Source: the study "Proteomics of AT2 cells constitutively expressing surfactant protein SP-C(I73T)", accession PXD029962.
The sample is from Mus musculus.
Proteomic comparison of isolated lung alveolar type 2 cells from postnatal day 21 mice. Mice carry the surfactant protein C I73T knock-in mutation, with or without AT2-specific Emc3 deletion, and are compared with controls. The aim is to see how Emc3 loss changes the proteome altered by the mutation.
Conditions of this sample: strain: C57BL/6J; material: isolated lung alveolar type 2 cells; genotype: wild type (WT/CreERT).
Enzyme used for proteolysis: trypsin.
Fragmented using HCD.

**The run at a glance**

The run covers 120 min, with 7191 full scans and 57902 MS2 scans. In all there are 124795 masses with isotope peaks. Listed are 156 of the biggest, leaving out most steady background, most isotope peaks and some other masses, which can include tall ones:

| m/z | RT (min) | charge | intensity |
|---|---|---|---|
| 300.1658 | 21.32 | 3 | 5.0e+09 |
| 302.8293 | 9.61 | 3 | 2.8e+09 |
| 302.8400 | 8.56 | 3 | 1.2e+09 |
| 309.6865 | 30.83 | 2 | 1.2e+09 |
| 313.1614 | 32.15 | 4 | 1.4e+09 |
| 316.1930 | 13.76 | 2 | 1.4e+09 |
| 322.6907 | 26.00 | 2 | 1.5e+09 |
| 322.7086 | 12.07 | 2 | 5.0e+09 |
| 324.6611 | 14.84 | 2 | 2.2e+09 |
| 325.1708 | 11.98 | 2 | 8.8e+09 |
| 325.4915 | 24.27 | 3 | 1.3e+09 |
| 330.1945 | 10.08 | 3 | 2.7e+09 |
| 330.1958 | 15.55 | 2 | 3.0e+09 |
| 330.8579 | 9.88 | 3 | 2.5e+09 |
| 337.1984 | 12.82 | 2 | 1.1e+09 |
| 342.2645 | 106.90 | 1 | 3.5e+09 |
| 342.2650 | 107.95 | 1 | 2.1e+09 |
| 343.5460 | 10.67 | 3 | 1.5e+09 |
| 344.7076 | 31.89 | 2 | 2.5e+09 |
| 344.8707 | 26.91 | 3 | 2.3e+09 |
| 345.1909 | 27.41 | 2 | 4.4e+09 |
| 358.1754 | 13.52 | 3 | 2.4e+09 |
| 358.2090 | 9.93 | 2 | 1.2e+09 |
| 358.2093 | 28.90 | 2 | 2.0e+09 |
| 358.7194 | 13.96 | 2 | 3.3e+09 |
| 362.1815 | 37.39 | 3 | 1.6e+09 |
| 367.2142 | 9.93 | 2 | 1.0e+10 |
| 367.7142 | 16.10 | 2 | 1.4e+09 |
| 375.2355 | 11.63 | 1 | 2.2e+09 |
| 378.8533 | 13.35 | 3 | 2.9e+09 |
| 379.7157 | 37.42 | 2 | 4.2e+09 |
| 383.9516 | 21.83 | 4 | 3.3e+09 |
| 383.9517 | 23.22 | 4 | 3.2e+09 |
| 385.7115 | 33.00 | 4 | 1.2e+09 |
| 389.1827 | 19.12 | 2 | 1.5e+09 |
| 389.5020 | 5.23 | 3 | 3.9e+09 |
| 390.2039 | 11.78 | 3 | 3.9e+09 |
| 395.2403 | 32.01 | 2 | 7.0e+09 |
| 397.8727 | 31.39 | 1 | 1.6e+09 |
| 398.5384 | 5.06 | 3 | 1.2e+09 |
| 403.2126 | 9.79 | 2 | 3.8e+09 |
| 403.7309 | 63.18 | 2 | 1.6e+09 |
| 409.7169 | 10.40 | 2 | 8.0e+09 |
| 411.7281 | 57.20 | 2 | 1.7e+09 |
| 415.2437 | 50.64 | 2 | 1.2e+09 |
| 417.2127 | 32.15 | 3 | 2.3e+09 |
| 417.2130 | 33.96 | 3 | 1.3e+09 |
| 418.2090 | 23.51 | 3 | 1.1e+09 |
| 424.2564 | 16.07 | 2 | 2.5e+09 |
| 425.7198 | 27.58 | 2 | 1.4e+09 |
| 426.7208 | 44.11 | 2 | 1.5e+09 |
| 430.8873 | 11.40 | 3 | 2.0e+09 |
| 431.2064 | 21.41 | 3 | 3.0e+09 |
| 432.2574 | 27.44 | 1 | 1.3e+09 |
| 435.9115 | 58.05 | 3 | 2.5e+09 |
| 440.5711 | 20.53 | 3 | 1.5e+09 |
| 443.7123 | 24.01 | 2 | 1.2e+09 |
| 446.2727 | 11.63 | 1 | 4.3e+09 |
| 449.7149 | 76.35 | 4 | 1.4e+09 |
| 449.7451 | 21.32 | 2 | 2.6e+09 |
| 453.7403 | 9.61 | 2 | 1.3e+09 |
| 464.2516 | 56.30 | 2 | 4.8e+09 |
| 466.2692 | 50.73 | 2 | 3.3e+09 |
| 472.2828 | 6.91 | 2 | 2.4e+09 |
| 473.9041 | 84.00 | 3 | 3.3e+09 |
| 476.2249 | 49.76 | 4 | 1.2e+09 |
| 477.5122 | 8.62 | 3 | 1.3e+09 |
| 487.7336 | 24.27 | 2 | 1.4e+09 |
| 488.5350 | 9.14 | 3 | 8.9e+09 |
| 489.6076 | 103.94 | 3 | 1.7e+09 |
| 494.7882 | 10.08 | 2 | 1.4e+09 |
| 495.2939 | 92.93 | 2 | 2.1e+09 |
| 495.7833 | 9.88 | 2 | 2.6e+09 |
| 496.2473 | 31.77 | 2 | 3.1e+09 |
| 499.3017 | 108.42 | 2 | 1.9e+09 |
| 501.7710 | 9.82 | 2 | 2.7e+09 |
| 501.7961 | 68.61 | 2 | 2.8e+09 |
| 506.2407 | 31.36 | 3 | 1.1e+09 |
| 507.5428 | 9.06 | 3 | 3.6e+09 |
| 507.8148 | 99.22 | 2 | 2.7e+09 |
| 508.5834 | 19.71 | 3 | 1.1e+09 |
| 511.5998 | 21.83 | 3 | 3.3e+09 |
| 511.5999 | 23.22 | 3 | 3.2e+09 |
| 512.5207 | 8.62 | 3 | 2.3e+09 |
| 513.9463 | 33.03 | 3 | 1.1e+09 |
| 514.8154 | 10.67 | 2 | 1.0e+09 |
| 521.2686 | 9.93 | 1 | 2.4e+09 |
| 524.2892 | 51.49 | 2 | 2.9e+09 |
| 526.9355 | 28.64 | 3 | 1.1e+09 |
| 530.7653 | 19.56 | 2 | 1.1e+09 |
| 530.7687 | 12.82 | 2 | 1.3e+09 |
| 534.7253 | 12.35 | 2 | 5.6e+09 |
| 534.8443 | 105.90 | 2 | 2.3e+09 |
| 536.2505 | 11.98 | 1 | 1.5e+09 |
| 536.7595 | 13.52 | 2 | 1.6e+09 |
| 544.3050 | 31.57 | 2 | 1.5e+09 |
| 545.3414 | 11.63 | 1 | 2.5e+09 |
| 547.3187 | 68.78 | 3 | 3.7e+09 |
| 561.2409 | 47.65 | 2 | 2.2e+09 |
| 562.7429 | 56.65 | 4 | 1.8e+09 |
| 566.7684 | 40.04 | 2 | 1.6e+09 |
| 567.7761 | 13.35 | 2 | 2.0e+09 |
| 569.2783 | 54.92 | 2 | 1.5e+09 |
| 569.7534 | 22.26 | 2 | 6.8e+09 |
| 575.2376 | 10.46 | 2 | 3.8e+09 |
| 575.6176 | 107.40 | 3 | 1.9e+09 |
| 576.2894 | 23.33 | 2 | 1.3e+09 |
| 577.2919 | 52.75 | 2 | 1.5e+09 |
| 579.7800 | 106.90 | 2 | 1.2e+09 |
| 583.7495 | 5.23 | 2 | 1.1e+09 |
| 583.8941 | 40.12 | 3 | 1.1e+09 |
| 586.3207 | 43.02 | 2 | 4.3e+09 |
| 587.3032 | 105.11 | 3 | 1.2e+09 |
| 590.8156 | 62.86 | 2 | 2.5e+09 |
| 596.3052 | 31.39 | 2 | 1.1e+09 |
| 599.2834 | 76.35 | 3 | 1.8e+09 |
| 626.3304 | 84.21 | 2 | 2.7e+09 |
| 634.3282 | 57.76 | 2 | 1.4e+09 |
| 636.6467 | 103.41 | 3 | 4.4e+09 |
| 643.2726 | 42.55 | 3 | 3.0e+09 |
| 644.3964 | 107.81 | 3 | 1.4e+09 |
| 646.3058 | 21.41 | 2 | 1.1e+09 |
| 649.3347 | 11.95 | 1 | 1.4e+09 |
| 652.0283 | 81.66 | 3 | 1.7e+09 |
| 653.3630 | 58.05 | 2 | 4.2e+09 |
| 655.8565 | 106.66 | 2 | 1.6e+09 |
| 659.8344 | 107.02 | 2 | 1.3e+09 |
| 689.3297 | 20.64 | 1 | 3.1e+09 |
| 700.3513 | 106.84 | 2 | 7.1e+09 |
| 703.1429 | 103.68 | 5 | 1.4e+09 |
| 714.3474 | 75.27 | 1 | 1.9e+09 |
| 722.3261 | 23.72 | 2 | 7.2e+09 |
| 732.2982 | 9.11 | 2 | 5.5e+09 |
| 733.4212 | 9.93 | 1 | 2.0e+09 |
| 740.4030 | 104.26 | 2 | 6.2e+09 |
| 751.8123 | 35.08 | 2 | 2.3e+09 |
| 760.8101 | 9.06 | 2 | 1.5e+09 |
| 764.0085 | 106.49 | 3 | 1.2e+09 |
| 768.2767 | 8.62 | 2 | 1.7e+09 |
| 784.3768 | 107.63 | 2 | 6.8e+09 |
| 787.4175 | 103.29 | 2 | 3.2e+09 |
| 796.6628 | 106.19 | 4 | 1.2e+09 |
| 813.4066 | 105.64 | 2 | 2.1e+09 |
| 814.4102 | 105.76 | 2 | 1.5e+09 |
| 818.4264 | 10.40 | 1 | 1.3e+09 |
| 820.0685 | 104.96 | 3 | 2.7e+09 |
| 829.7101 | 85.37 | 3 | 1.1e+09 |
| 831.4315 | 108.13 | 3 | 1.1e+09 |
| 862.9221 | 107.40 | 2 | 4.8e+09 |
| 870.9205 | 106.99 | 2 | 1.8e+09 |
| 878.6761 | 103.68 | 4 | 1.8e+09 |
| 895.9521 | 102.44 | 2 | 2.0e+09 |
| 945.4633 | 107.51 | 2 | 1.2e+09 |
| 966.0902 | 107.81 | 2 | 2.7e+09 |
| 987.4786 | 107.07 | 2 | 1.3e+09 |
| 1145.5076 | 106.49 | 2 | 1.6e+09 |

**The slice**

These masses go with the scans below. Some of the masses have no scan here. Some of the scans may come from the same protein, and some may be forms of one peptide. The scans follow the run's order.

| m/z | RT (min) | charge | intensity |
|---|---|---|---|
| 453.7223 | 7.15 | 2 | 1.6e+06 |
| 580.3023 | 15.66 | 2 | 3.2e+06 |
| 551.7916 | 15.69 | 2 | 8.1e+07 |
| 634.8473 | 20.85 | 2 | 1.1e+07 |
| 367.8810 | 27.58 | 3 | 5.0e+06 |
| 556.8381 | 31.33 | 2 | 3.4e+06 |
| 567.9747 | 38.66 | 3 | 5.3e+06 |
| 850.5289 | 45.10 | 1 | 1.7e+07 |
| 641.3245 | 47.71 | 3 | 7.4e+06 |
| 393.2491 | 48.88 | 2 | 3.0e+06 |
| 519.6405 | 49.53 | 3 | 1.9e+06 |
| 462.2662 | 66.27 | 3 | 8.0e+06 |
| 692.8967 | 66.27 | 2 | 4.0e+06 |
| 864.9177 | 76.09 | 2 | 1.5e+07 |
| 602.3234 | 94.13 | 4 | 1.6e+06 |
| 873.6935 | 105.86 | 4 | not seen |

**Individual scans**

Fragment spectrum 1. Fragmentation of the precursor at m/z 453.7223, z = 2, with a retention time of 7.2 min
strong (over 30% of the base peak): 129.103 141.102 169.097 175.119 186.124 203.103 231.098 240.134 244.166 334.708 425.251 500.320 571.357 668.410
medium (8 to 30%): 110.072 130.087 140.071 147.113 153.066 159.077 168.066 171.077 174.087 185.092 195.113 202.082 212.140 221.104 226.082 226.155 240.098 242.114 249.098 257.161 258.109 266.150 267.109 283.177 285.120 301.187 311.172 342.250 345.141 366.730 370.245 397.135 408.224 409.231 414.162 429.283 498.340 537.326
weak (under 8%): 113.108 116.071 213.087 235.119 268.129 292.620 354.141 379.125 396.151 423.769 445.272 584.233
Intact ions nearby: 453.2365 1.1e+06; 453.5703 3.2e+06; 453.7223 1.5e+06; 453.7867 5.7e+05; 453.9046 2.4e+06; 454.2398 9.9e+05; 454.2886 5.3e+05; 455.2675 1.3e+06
Assignments: none made
Likeliest peptide: unknown

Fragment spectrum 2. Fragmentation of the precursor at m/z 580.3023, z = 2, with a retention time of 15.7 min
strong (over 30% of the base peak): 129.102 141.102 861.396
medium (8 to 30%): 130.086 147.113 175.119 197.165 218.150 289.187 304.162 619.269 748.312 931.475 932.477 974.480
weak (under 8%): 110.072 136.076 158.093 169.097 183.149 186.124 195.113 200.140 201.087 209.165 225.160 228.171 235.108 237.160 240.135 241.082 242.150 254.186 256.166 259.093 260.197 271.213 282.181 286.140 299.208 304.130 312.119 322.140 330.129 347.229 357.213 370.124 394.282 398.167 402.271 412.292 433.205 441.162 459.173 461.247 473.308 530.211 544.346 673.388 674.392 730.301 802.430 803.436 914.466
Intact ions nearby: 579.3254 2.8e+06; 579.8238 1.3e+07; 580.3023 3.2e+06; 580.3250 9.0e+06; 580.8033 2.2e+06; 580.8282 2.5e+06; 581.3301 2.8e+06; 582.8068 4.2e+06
Assignments:
y7 861.396
y1 175.119
y8 974.480
y5 619.269
y6 748.312
y2 304.162
b2-NH3 282.181
b3-H2O 394.282
y1-NH3 158.093
a2 271.213
y3 433.205
y6-H2O 730.301
b3 412.292
b2 299.208
Likeliest peptide: K[Carbamidomethyl]LLEGEEER
Confidence in the match: 70%
Also possible: [Carbamidomethyl]-KLLEGEEER 20%
The doubt is over which residue is modified.
Protein: Prelamin-A/C (Lmna, P48678) (or a close relative)

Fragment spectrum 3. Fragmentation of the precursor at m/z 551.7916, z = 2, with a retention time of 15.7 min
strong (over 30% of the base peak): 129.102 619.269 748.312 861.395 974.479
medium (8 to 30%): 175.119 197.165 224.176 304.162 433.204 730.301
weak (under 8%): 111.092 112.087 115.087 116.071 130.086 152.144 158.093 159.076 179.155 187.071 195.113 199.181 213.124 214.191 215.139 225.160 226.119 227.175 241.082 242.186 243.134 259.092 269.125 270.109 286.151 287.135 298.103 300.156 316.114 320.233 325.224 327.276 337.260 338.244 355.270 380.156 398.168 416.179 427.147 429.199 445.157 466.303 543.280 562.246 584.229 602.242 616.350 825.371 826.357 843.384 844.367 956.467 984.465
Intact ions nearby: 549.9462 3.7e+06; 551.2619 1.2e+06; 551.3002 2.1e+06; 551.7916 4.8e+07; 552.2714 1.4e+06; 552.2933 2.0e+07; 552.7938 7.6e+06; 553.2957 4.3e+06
Assignments:
y7 861.395
y8 974.479
y5 619.269
y6 748.312
y2 304.162
y1 175.119
b2-H2O 224.176
y3 433.204
y6-H2O 730.301
b3-H2O 337.260
b2-NH3 225.160
b2 242.186
LL-CO internal 199.181
y1-NH3 158.093
b3 355.270
a2 214.191
LE internal 243.134
a3 327.276
EGE internal 316.114
y2-NH3 287.135
EG internal 187.071
y5-NH3 602.242
EE-H2O internal 241.082
EE internal 259.092
LE-CO internal 215.139
y7-NH3 844.367
y4 562.246
LL internal 227.175
EGE-H2O internal 298.103
y3-NH3 416.179
EGEE internal 445.157
b3-NH3 338.244
EG-CO internal 159.076
y7-H2O 843.384
y8-H2O 956.467
b4-H2O 466.303
immonium R-NH3 112.087
LEGE internal 429.199
LEG internal 300.156
y2-H2O 286.151
prec-NH3^2+ 543.280
Likeliest peptide: KLLEGEEER
Confidence in the match: 99%
Protein: Prelamin-A/C (Lmna, P48678) (or a close relative)

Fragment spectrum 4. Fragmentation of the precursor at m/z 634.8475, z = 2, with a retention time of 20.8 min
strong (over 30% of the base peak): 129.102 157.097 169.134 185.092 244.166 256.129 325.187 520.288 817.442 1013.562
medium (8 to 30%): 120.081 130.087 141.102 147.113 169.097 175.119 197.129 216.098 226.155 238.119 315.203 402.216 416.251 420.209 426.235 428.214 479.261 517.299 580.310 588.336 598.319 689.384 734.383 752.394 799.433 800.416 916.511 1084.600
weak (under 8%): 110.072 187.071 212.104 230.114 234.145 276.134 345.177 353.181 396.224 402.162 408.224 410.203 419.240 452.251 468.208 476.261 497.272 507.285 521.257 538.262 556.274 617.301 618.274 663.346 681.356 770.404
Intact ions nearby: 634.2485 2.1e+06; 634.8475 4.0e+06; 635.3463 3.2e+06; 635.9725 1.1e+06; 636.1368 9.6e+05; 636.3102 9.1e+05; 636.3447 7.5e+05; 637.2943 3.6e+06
Assignments:
b2 185.092
a2 157.097
PV-CO internal 169.134
y2 244.166
y8 817.442
y10 1013.562
b3 256.129
a4 325.187
y1-H2O 129.102
y7 689.384
b3-H2O 238.119
PV internal 197.129
y9 916.511
PA internal 169.097
y2-H2O 226.155
y1 147.113
y8-NH3 800.416
y11 1084.600
PA-CO internal 141.102
y6 588.336
b8 752.394
y3 315.203
y4 416.251
y5 517.299
b6 580.310
PVQT internal 426.235
y8-H2O 799.433
y1-NH3 130.087
b8-H2O 734.383
PVQTAT internal 598.319
PVQTA internal 497.272
y10^2+ 507.285
QT-H2O internal 212.104
b7 681.356
QT internal 230.114
b7-H2O 663.346
b4 353.181
ATTA internal 345.177
APVQ internal 396.224
b5 452.251
Likeliest peptide: SPAPVQTATTAPK
Confidence in the match: 99%
Protein: Eukaryotic translation initiation factor 4 gamma 3 (Eif4g3, Q80XI3)

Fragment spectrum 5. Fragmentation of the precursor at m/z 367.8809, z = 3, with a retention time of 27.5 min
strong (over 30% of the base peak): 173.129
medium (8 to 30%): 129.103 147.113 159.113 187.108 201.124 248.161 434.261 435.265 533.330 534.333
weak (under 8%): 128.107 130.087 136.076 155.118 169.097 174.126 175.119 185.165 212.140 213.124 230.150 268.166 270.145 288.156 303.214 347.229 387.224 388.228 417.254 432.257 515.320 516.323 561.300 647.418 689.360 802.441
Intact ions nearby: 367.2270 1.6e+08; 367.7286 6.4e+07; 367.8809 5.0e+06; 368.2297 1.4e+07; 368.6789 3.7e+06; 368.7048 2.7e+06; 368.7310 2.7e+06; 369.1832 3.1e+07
Assignments:
a2 173.129
b2 201.124
y1 175.119
y3 432.257
y5 689.360
y4 561.300
y2 303.214
y6 802.441
Likeliest peptide: LSVLQEEKR
Confidence in the match: 98%
Protein: KN motif and ankyrin repeat domain-containing protein 2 (Kank2, Q8BX02) (or a close relative)

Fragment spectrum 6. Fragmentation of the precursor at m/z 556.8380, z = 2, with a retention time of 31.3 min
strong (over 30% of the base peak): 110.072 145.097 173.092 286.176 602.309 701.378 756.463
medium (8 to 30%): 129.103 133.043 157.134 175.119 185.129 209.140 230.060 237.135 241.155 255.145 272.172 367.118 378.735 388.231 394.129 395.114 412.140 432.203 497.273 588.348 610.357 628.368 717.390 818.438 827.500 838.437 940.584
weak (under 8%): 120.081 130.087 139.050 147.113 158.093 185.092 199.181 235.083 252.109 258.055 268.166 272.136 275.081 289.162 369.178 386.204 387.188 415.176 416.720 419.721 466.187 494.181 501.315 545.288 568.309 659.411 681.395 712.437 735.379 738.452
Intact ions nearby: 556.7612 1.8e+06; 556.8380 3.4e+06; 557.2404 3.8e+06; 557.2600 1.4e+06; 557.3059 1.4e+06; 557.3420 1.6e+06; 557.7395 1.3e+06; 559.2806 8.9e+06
Assignments: none made
Likeliest peptide: unassigned

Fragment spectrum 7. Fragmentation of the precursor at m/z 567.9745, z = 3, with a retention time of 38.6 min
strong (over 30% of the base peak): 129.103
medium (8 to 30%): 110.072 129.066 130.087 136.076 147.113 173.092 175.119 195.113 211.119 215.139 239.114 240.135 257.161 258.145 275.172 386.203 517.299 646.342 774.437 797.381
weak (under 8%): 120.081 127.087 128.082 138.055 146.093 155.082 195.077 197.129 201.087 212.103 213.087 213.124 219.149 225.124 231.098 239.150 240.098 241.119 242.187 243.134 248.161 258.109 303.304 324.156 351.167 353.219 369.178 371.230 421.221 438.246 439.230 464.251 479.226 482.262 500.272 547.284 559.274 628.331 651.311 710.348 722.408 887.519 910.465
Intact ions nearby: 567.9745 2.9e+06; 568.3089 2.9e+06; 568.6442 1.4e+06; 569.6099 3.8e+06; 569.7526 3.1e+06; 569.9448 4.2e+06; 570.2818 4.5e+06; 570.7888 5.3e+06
Assignments:
y1-H2O 129.103
y2-NH3 258.145
y1 147.113
y1-NH3 130.087
y5 646.342
y2-H2O 257.161
b2-H2O 239.114
b7-H2O 797.381
y6 774.437
y2 275.172
y4 517.299
y3-H2O 386.203
b2-NH3 240.098
b8-H2O 910.465
b4-NH3 439.230
y5-H2O 628.331
y4-NH3 500.272
b4-H2O 438.246
y7 887.519
ELK-H2O internal 353.219
ELK internal 371.230
Likeliest peptide: QQKAETELKELEQK
Confidence in the match: 90%
Protein: Myosin-11 (Myh11, O08638)

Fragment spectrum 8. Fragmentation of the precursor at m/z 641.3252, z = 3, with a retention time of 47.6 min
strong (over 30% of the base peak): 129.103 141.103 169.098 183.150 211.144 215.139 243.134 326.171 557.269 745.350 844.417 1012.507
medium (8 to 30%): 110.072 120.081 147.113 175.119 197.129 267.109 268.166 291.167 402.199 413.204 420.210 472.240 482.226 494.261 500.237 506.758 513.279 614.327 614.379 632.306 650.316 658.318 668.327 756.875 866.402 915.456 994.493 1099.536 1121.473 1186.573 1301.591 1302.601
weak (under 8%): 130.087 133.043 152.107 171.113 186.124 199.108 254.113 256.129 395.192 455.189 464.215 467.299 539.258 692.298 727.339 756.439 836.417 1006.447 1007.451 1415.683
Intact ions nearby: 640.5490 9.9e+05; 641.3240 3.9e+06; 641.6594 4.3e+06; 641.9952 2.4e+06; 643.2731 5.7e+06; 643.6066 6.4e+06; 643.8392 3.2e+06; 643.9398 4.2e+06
Assignments:
a2 215.139
PA-CO internal 141.103
PL-CO internal 183.150
y10 1012.507
PLD internal 326.171
y7 745.350
PA internal 169.098
y1-H2O 129.103
b2 243.134
y8 844.417
PL internal 211.144
y5 557.269
y4 420.210
y6 658.318
y9 915.456
y3 291.167
y13 isotope 1302.601
immonium H 110.072
y1 147.113
y12 1186.573
PLDSS internal 500.237
y10^2+ 506.758
PLDS internal 413.204
y11 1099.536
y13 1301.591
PAV internal 268.166
PAPLD internal 494.261
y10-H2O 994.493
HE internal 267.109
y4-H2O 402.199
STHE internal 455.189
SPA internal 256.129
AV internal 171.113
y7-H2O 727.339
y5-H2O 539.258
y1-NH3 130.087
EPAP internal 395.192
Likeliest peptide: LEPAPLDSSPAVSTHEGSK
Confidence in the match: 99%
Protein: N-acylglucosamine 2-epimerase (Renbp, P82343)

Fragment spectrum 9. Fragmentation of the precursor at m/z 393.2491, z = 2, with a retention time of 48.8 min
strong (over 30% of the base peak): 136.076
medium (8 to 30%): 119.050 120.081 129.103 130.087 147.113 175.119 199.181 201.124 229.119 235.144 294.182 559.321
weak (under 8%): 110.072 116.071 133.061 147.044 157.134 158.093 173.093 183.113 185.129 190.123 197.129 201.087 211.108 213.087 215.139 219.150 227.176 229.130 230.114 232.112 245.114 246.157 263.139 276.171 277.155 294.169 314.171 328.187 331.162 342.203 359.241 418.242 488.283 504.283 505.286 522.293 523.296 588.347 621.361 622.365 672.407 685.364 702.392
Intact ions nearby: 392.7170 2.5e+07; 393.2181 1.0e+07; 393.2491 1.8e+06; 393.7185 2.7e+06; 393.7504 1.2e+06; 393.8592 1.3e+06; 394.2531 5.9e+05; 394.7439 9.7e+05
Assignments:
y5 559.321
a2 199.181
y1 175.119
y3 359.241
y1-NH3 158.093
y6 672.407
b2 227.176
y4 488.283
y2-NH3 229.130
y2 246.157
Likeliest peptide: LIAELAR
Confidence in the match: 45%
Also possible: LLAELAR 45%; other 10%
These differ only by I and L, which have the same mass.
Protein: Small ribosomal subunit protein mS34 (Mrps34, Q9JIK9) (or a close relative)

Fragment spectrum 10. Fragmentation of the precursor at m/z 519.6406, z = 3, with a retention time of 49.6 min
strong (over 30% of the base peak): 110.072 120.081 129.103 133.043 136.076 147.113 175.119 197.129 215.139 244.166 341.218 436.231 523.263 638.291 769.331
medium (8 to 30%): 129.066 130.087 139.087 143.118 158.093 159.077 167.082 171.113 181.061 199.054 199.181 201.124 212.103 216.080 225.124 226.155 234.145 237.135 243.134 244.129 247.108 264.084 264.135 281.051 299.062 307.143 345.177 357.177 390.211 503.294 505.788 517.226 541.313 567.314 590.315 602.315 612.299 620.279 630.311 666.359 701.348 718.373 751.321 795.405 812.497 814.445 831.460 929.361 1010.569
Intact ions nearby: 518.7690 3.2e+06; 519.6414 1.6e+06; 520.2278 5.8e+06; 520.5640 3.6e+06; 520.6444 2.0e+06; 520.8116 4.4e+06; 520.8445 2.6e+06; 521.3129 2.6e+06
Assignments:
b2^2+ 129.103
y1 147.113
y1-NH3 130.087
y2 234.145
y5 590.315
y6-NH3 701.348
y7 831.460
y3-NH3 345.177
y6 718.373
Likeliest peptide: KKLEVQLQDLQSK
Confidence in the match: 99%
Protein: Myosin-11 (Myh11, O08638)

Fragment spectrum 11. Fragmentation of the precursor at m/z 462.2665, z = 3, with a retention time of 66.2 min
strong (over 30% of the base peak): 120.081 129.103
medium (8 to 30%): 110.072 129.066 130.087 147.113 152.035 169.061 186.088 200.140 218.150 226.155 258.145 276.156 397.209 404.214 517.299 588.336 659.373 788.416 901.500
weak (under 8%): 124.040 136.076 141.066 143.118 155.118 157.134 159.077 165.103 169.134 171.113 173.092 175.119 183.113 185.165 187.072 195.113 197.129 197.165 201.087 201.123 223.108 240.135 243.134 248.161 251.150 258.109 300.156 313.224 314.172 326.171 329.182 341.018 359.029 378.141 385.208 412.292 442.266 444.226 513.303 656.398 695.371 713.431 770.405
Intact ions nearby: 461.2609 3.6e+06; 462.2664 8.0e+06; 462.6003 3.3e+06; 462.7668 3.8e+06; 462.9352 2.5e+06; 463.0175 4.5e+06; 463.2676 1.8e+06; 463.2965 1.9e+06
Assignments:
y1-H2O 129.103
b2 186.088
y4 404.214
y1 147.113
y2 218.150
b2-NH3 169.061
y1-NH3 130.087
y9 901.500
y5 517.299
y2-H2O 200.140
y8 788.416
y7 659.373
y6 588.336
LGE internal 300.156
VAKL internal 412.292
y3-H2O 329.182
LEA internal 314.172
y2-NH3 201.123
GEA internal 258.109
LEAA internal 385.208
y8-H2O 770.405
AKL internal 313.224
AKLE internal 442.266
Likeliest peptide: GQVAKLEAALGEAK
Confidence in the match: 99%
Protein: Prelamin-A/C (Lmna, P48678)

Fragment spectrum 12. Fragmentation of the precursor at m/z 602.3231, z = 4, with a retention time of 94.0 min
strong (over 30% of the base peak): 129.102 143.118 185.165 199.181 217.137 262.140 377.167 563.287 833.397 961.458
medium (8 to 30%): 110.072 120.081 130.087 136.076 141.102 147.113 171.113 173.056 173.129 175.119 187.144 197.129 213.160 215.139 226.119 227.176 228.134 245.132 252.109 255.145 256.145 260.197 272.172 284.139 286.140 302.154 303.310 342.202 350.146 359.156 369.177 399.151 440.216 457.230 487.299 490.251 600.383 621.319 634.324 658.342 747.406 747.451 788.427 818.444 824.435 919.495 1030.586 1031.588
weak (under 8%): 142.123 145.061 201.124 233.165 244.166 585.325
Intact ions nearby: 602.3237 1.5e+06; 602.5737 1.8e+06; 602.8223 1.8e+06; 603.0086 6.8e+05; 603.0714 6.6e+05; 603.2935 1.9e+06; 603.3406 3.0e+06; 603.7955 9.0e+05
Assignments:
a2 143.118
immonium F 120.081
y5 600.383
y6 747.451
b2 171.113
y4 487.299
y1 175.119
y8 isotope 1031.588
y8 1030.586
y2 272.172
immonium H 110.072
y2-NH3 255.145
Likeliest peptide: AVLTVQEPHDGTQPWFISKPR
Confidence in the match: 90%
Protein: Myosin light chain kinase, smooth muscle (Mylk, Q6PDN3)

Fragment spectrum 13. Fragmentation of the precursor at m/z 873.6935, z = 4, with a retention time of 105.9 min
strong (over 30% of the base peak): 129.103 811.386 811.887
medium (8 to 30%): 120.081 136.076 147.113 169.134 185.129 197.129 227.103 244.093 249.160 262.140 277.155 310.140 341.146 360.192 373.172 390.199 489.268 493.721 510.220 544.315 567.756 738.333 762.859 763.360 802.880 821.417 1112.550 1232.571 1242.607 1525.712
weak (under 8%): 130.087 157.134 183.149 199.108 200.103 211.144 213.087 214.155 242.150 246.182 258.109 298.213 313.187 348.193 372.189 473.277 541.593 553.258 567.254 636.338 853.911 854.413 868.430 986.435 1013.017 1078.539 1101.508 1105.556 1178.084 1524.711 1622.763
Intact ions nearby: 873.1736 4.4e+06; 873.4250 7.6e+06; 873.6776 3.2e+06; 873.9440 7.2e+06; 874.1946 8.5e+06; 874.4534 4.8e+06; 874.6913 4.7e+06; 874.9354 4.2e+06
Assignments:
y15^2+ isotope 811.887
y15^2+ 811.386
y1-H2O 129.103
immonium Y 136.076
y14^2+ isotope 763.360
y14^2+ 762.859
y7 821.417
y2 262.140
y10 1112.550
immonium F 120.081
y1 147.113
y3-NH3 373.172
y3 390.199
PVY internal 360.192
PPD internal 310.140
PPDAE internal 510.220
y15-NH3^2+ 802.880
PVYLA internal 544.315
y4 489.268
y14 isotope 1525.712
LAL internal 298.213
y1-NH3 130.087
y3-H2O 372.189
b11 1101.508
YLA internal 348.193
y5 636.338
PVYL internal 473.277
EGA internal 258.109
KSP internal 313.187
y14 1524.711
Likeliest peptide: ATKSPEEGAETPVYLALLPPDAEGPHGQFVQDK
Confidence in the match: 90%
Protein: Carbonyl reductase [NADPH] 1 (Cbr1, P48758)

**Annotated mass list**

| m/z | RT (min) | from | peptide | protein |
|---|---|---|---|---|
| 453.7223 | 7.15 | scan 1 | not assigned | - |
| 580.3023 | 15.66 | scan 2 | K[Carbamidomethyl]LLEGEEER (site uncertain) | Lmna (or a close relative) |
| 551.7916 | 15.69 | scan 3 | KLLEGEEER | Lmna (or a close relative) |
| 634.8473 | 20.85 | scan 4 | SPAPVQTATTAPK | Eif4g3 |
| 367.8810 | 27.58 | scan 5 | LSVLQEEKR | Kank2 (or a close relative) |
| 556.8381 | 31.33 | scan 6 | not assigned | - |
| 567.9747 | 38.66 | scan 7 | QQKAETELKELEQK | Myh11 |
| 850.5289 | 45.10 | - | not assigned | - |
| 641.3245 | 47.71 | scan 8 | LEPAPLDSSPAVSTHEGSK | Renbp |
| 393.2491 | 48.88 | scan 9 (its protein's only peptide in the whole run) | LIAELAR (I or L uncertain) | Mrps34 (or a close relative) (rests on one peptide) |
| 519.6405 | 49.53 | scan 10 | KKLEVQLQDLQSK | Myh11 |
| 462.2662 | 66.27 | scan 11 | GQVAKLEAALGEAK | Lmna |
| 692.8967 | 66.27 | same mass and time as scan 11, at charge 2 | GQVAKLEAALGEAK | Lmna |
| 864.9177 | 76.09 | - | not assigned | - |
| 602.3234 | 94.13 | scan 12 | AVLTVQEPHDGTQPWFISKPR | Mylk |
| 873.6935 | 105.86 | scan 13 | ATKSPEEGAETPVYLALLPPDAEGPHGQFVQDK | Cbr1 |

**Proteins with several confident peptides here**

- Scans 2, 3 and 11: 2 peptides of Prelamin-A/C (Lmna, P48678). These scans cover residues 167-180 and 378-386 of its 665 residues. 1 of the peptides could also come from a close relative.
- Scans 7 and 10: 2 peptides of Myosin-11 (Myh11, O08638). These scans cover residues 868-881 and 1255-1267 of its 1972 residues.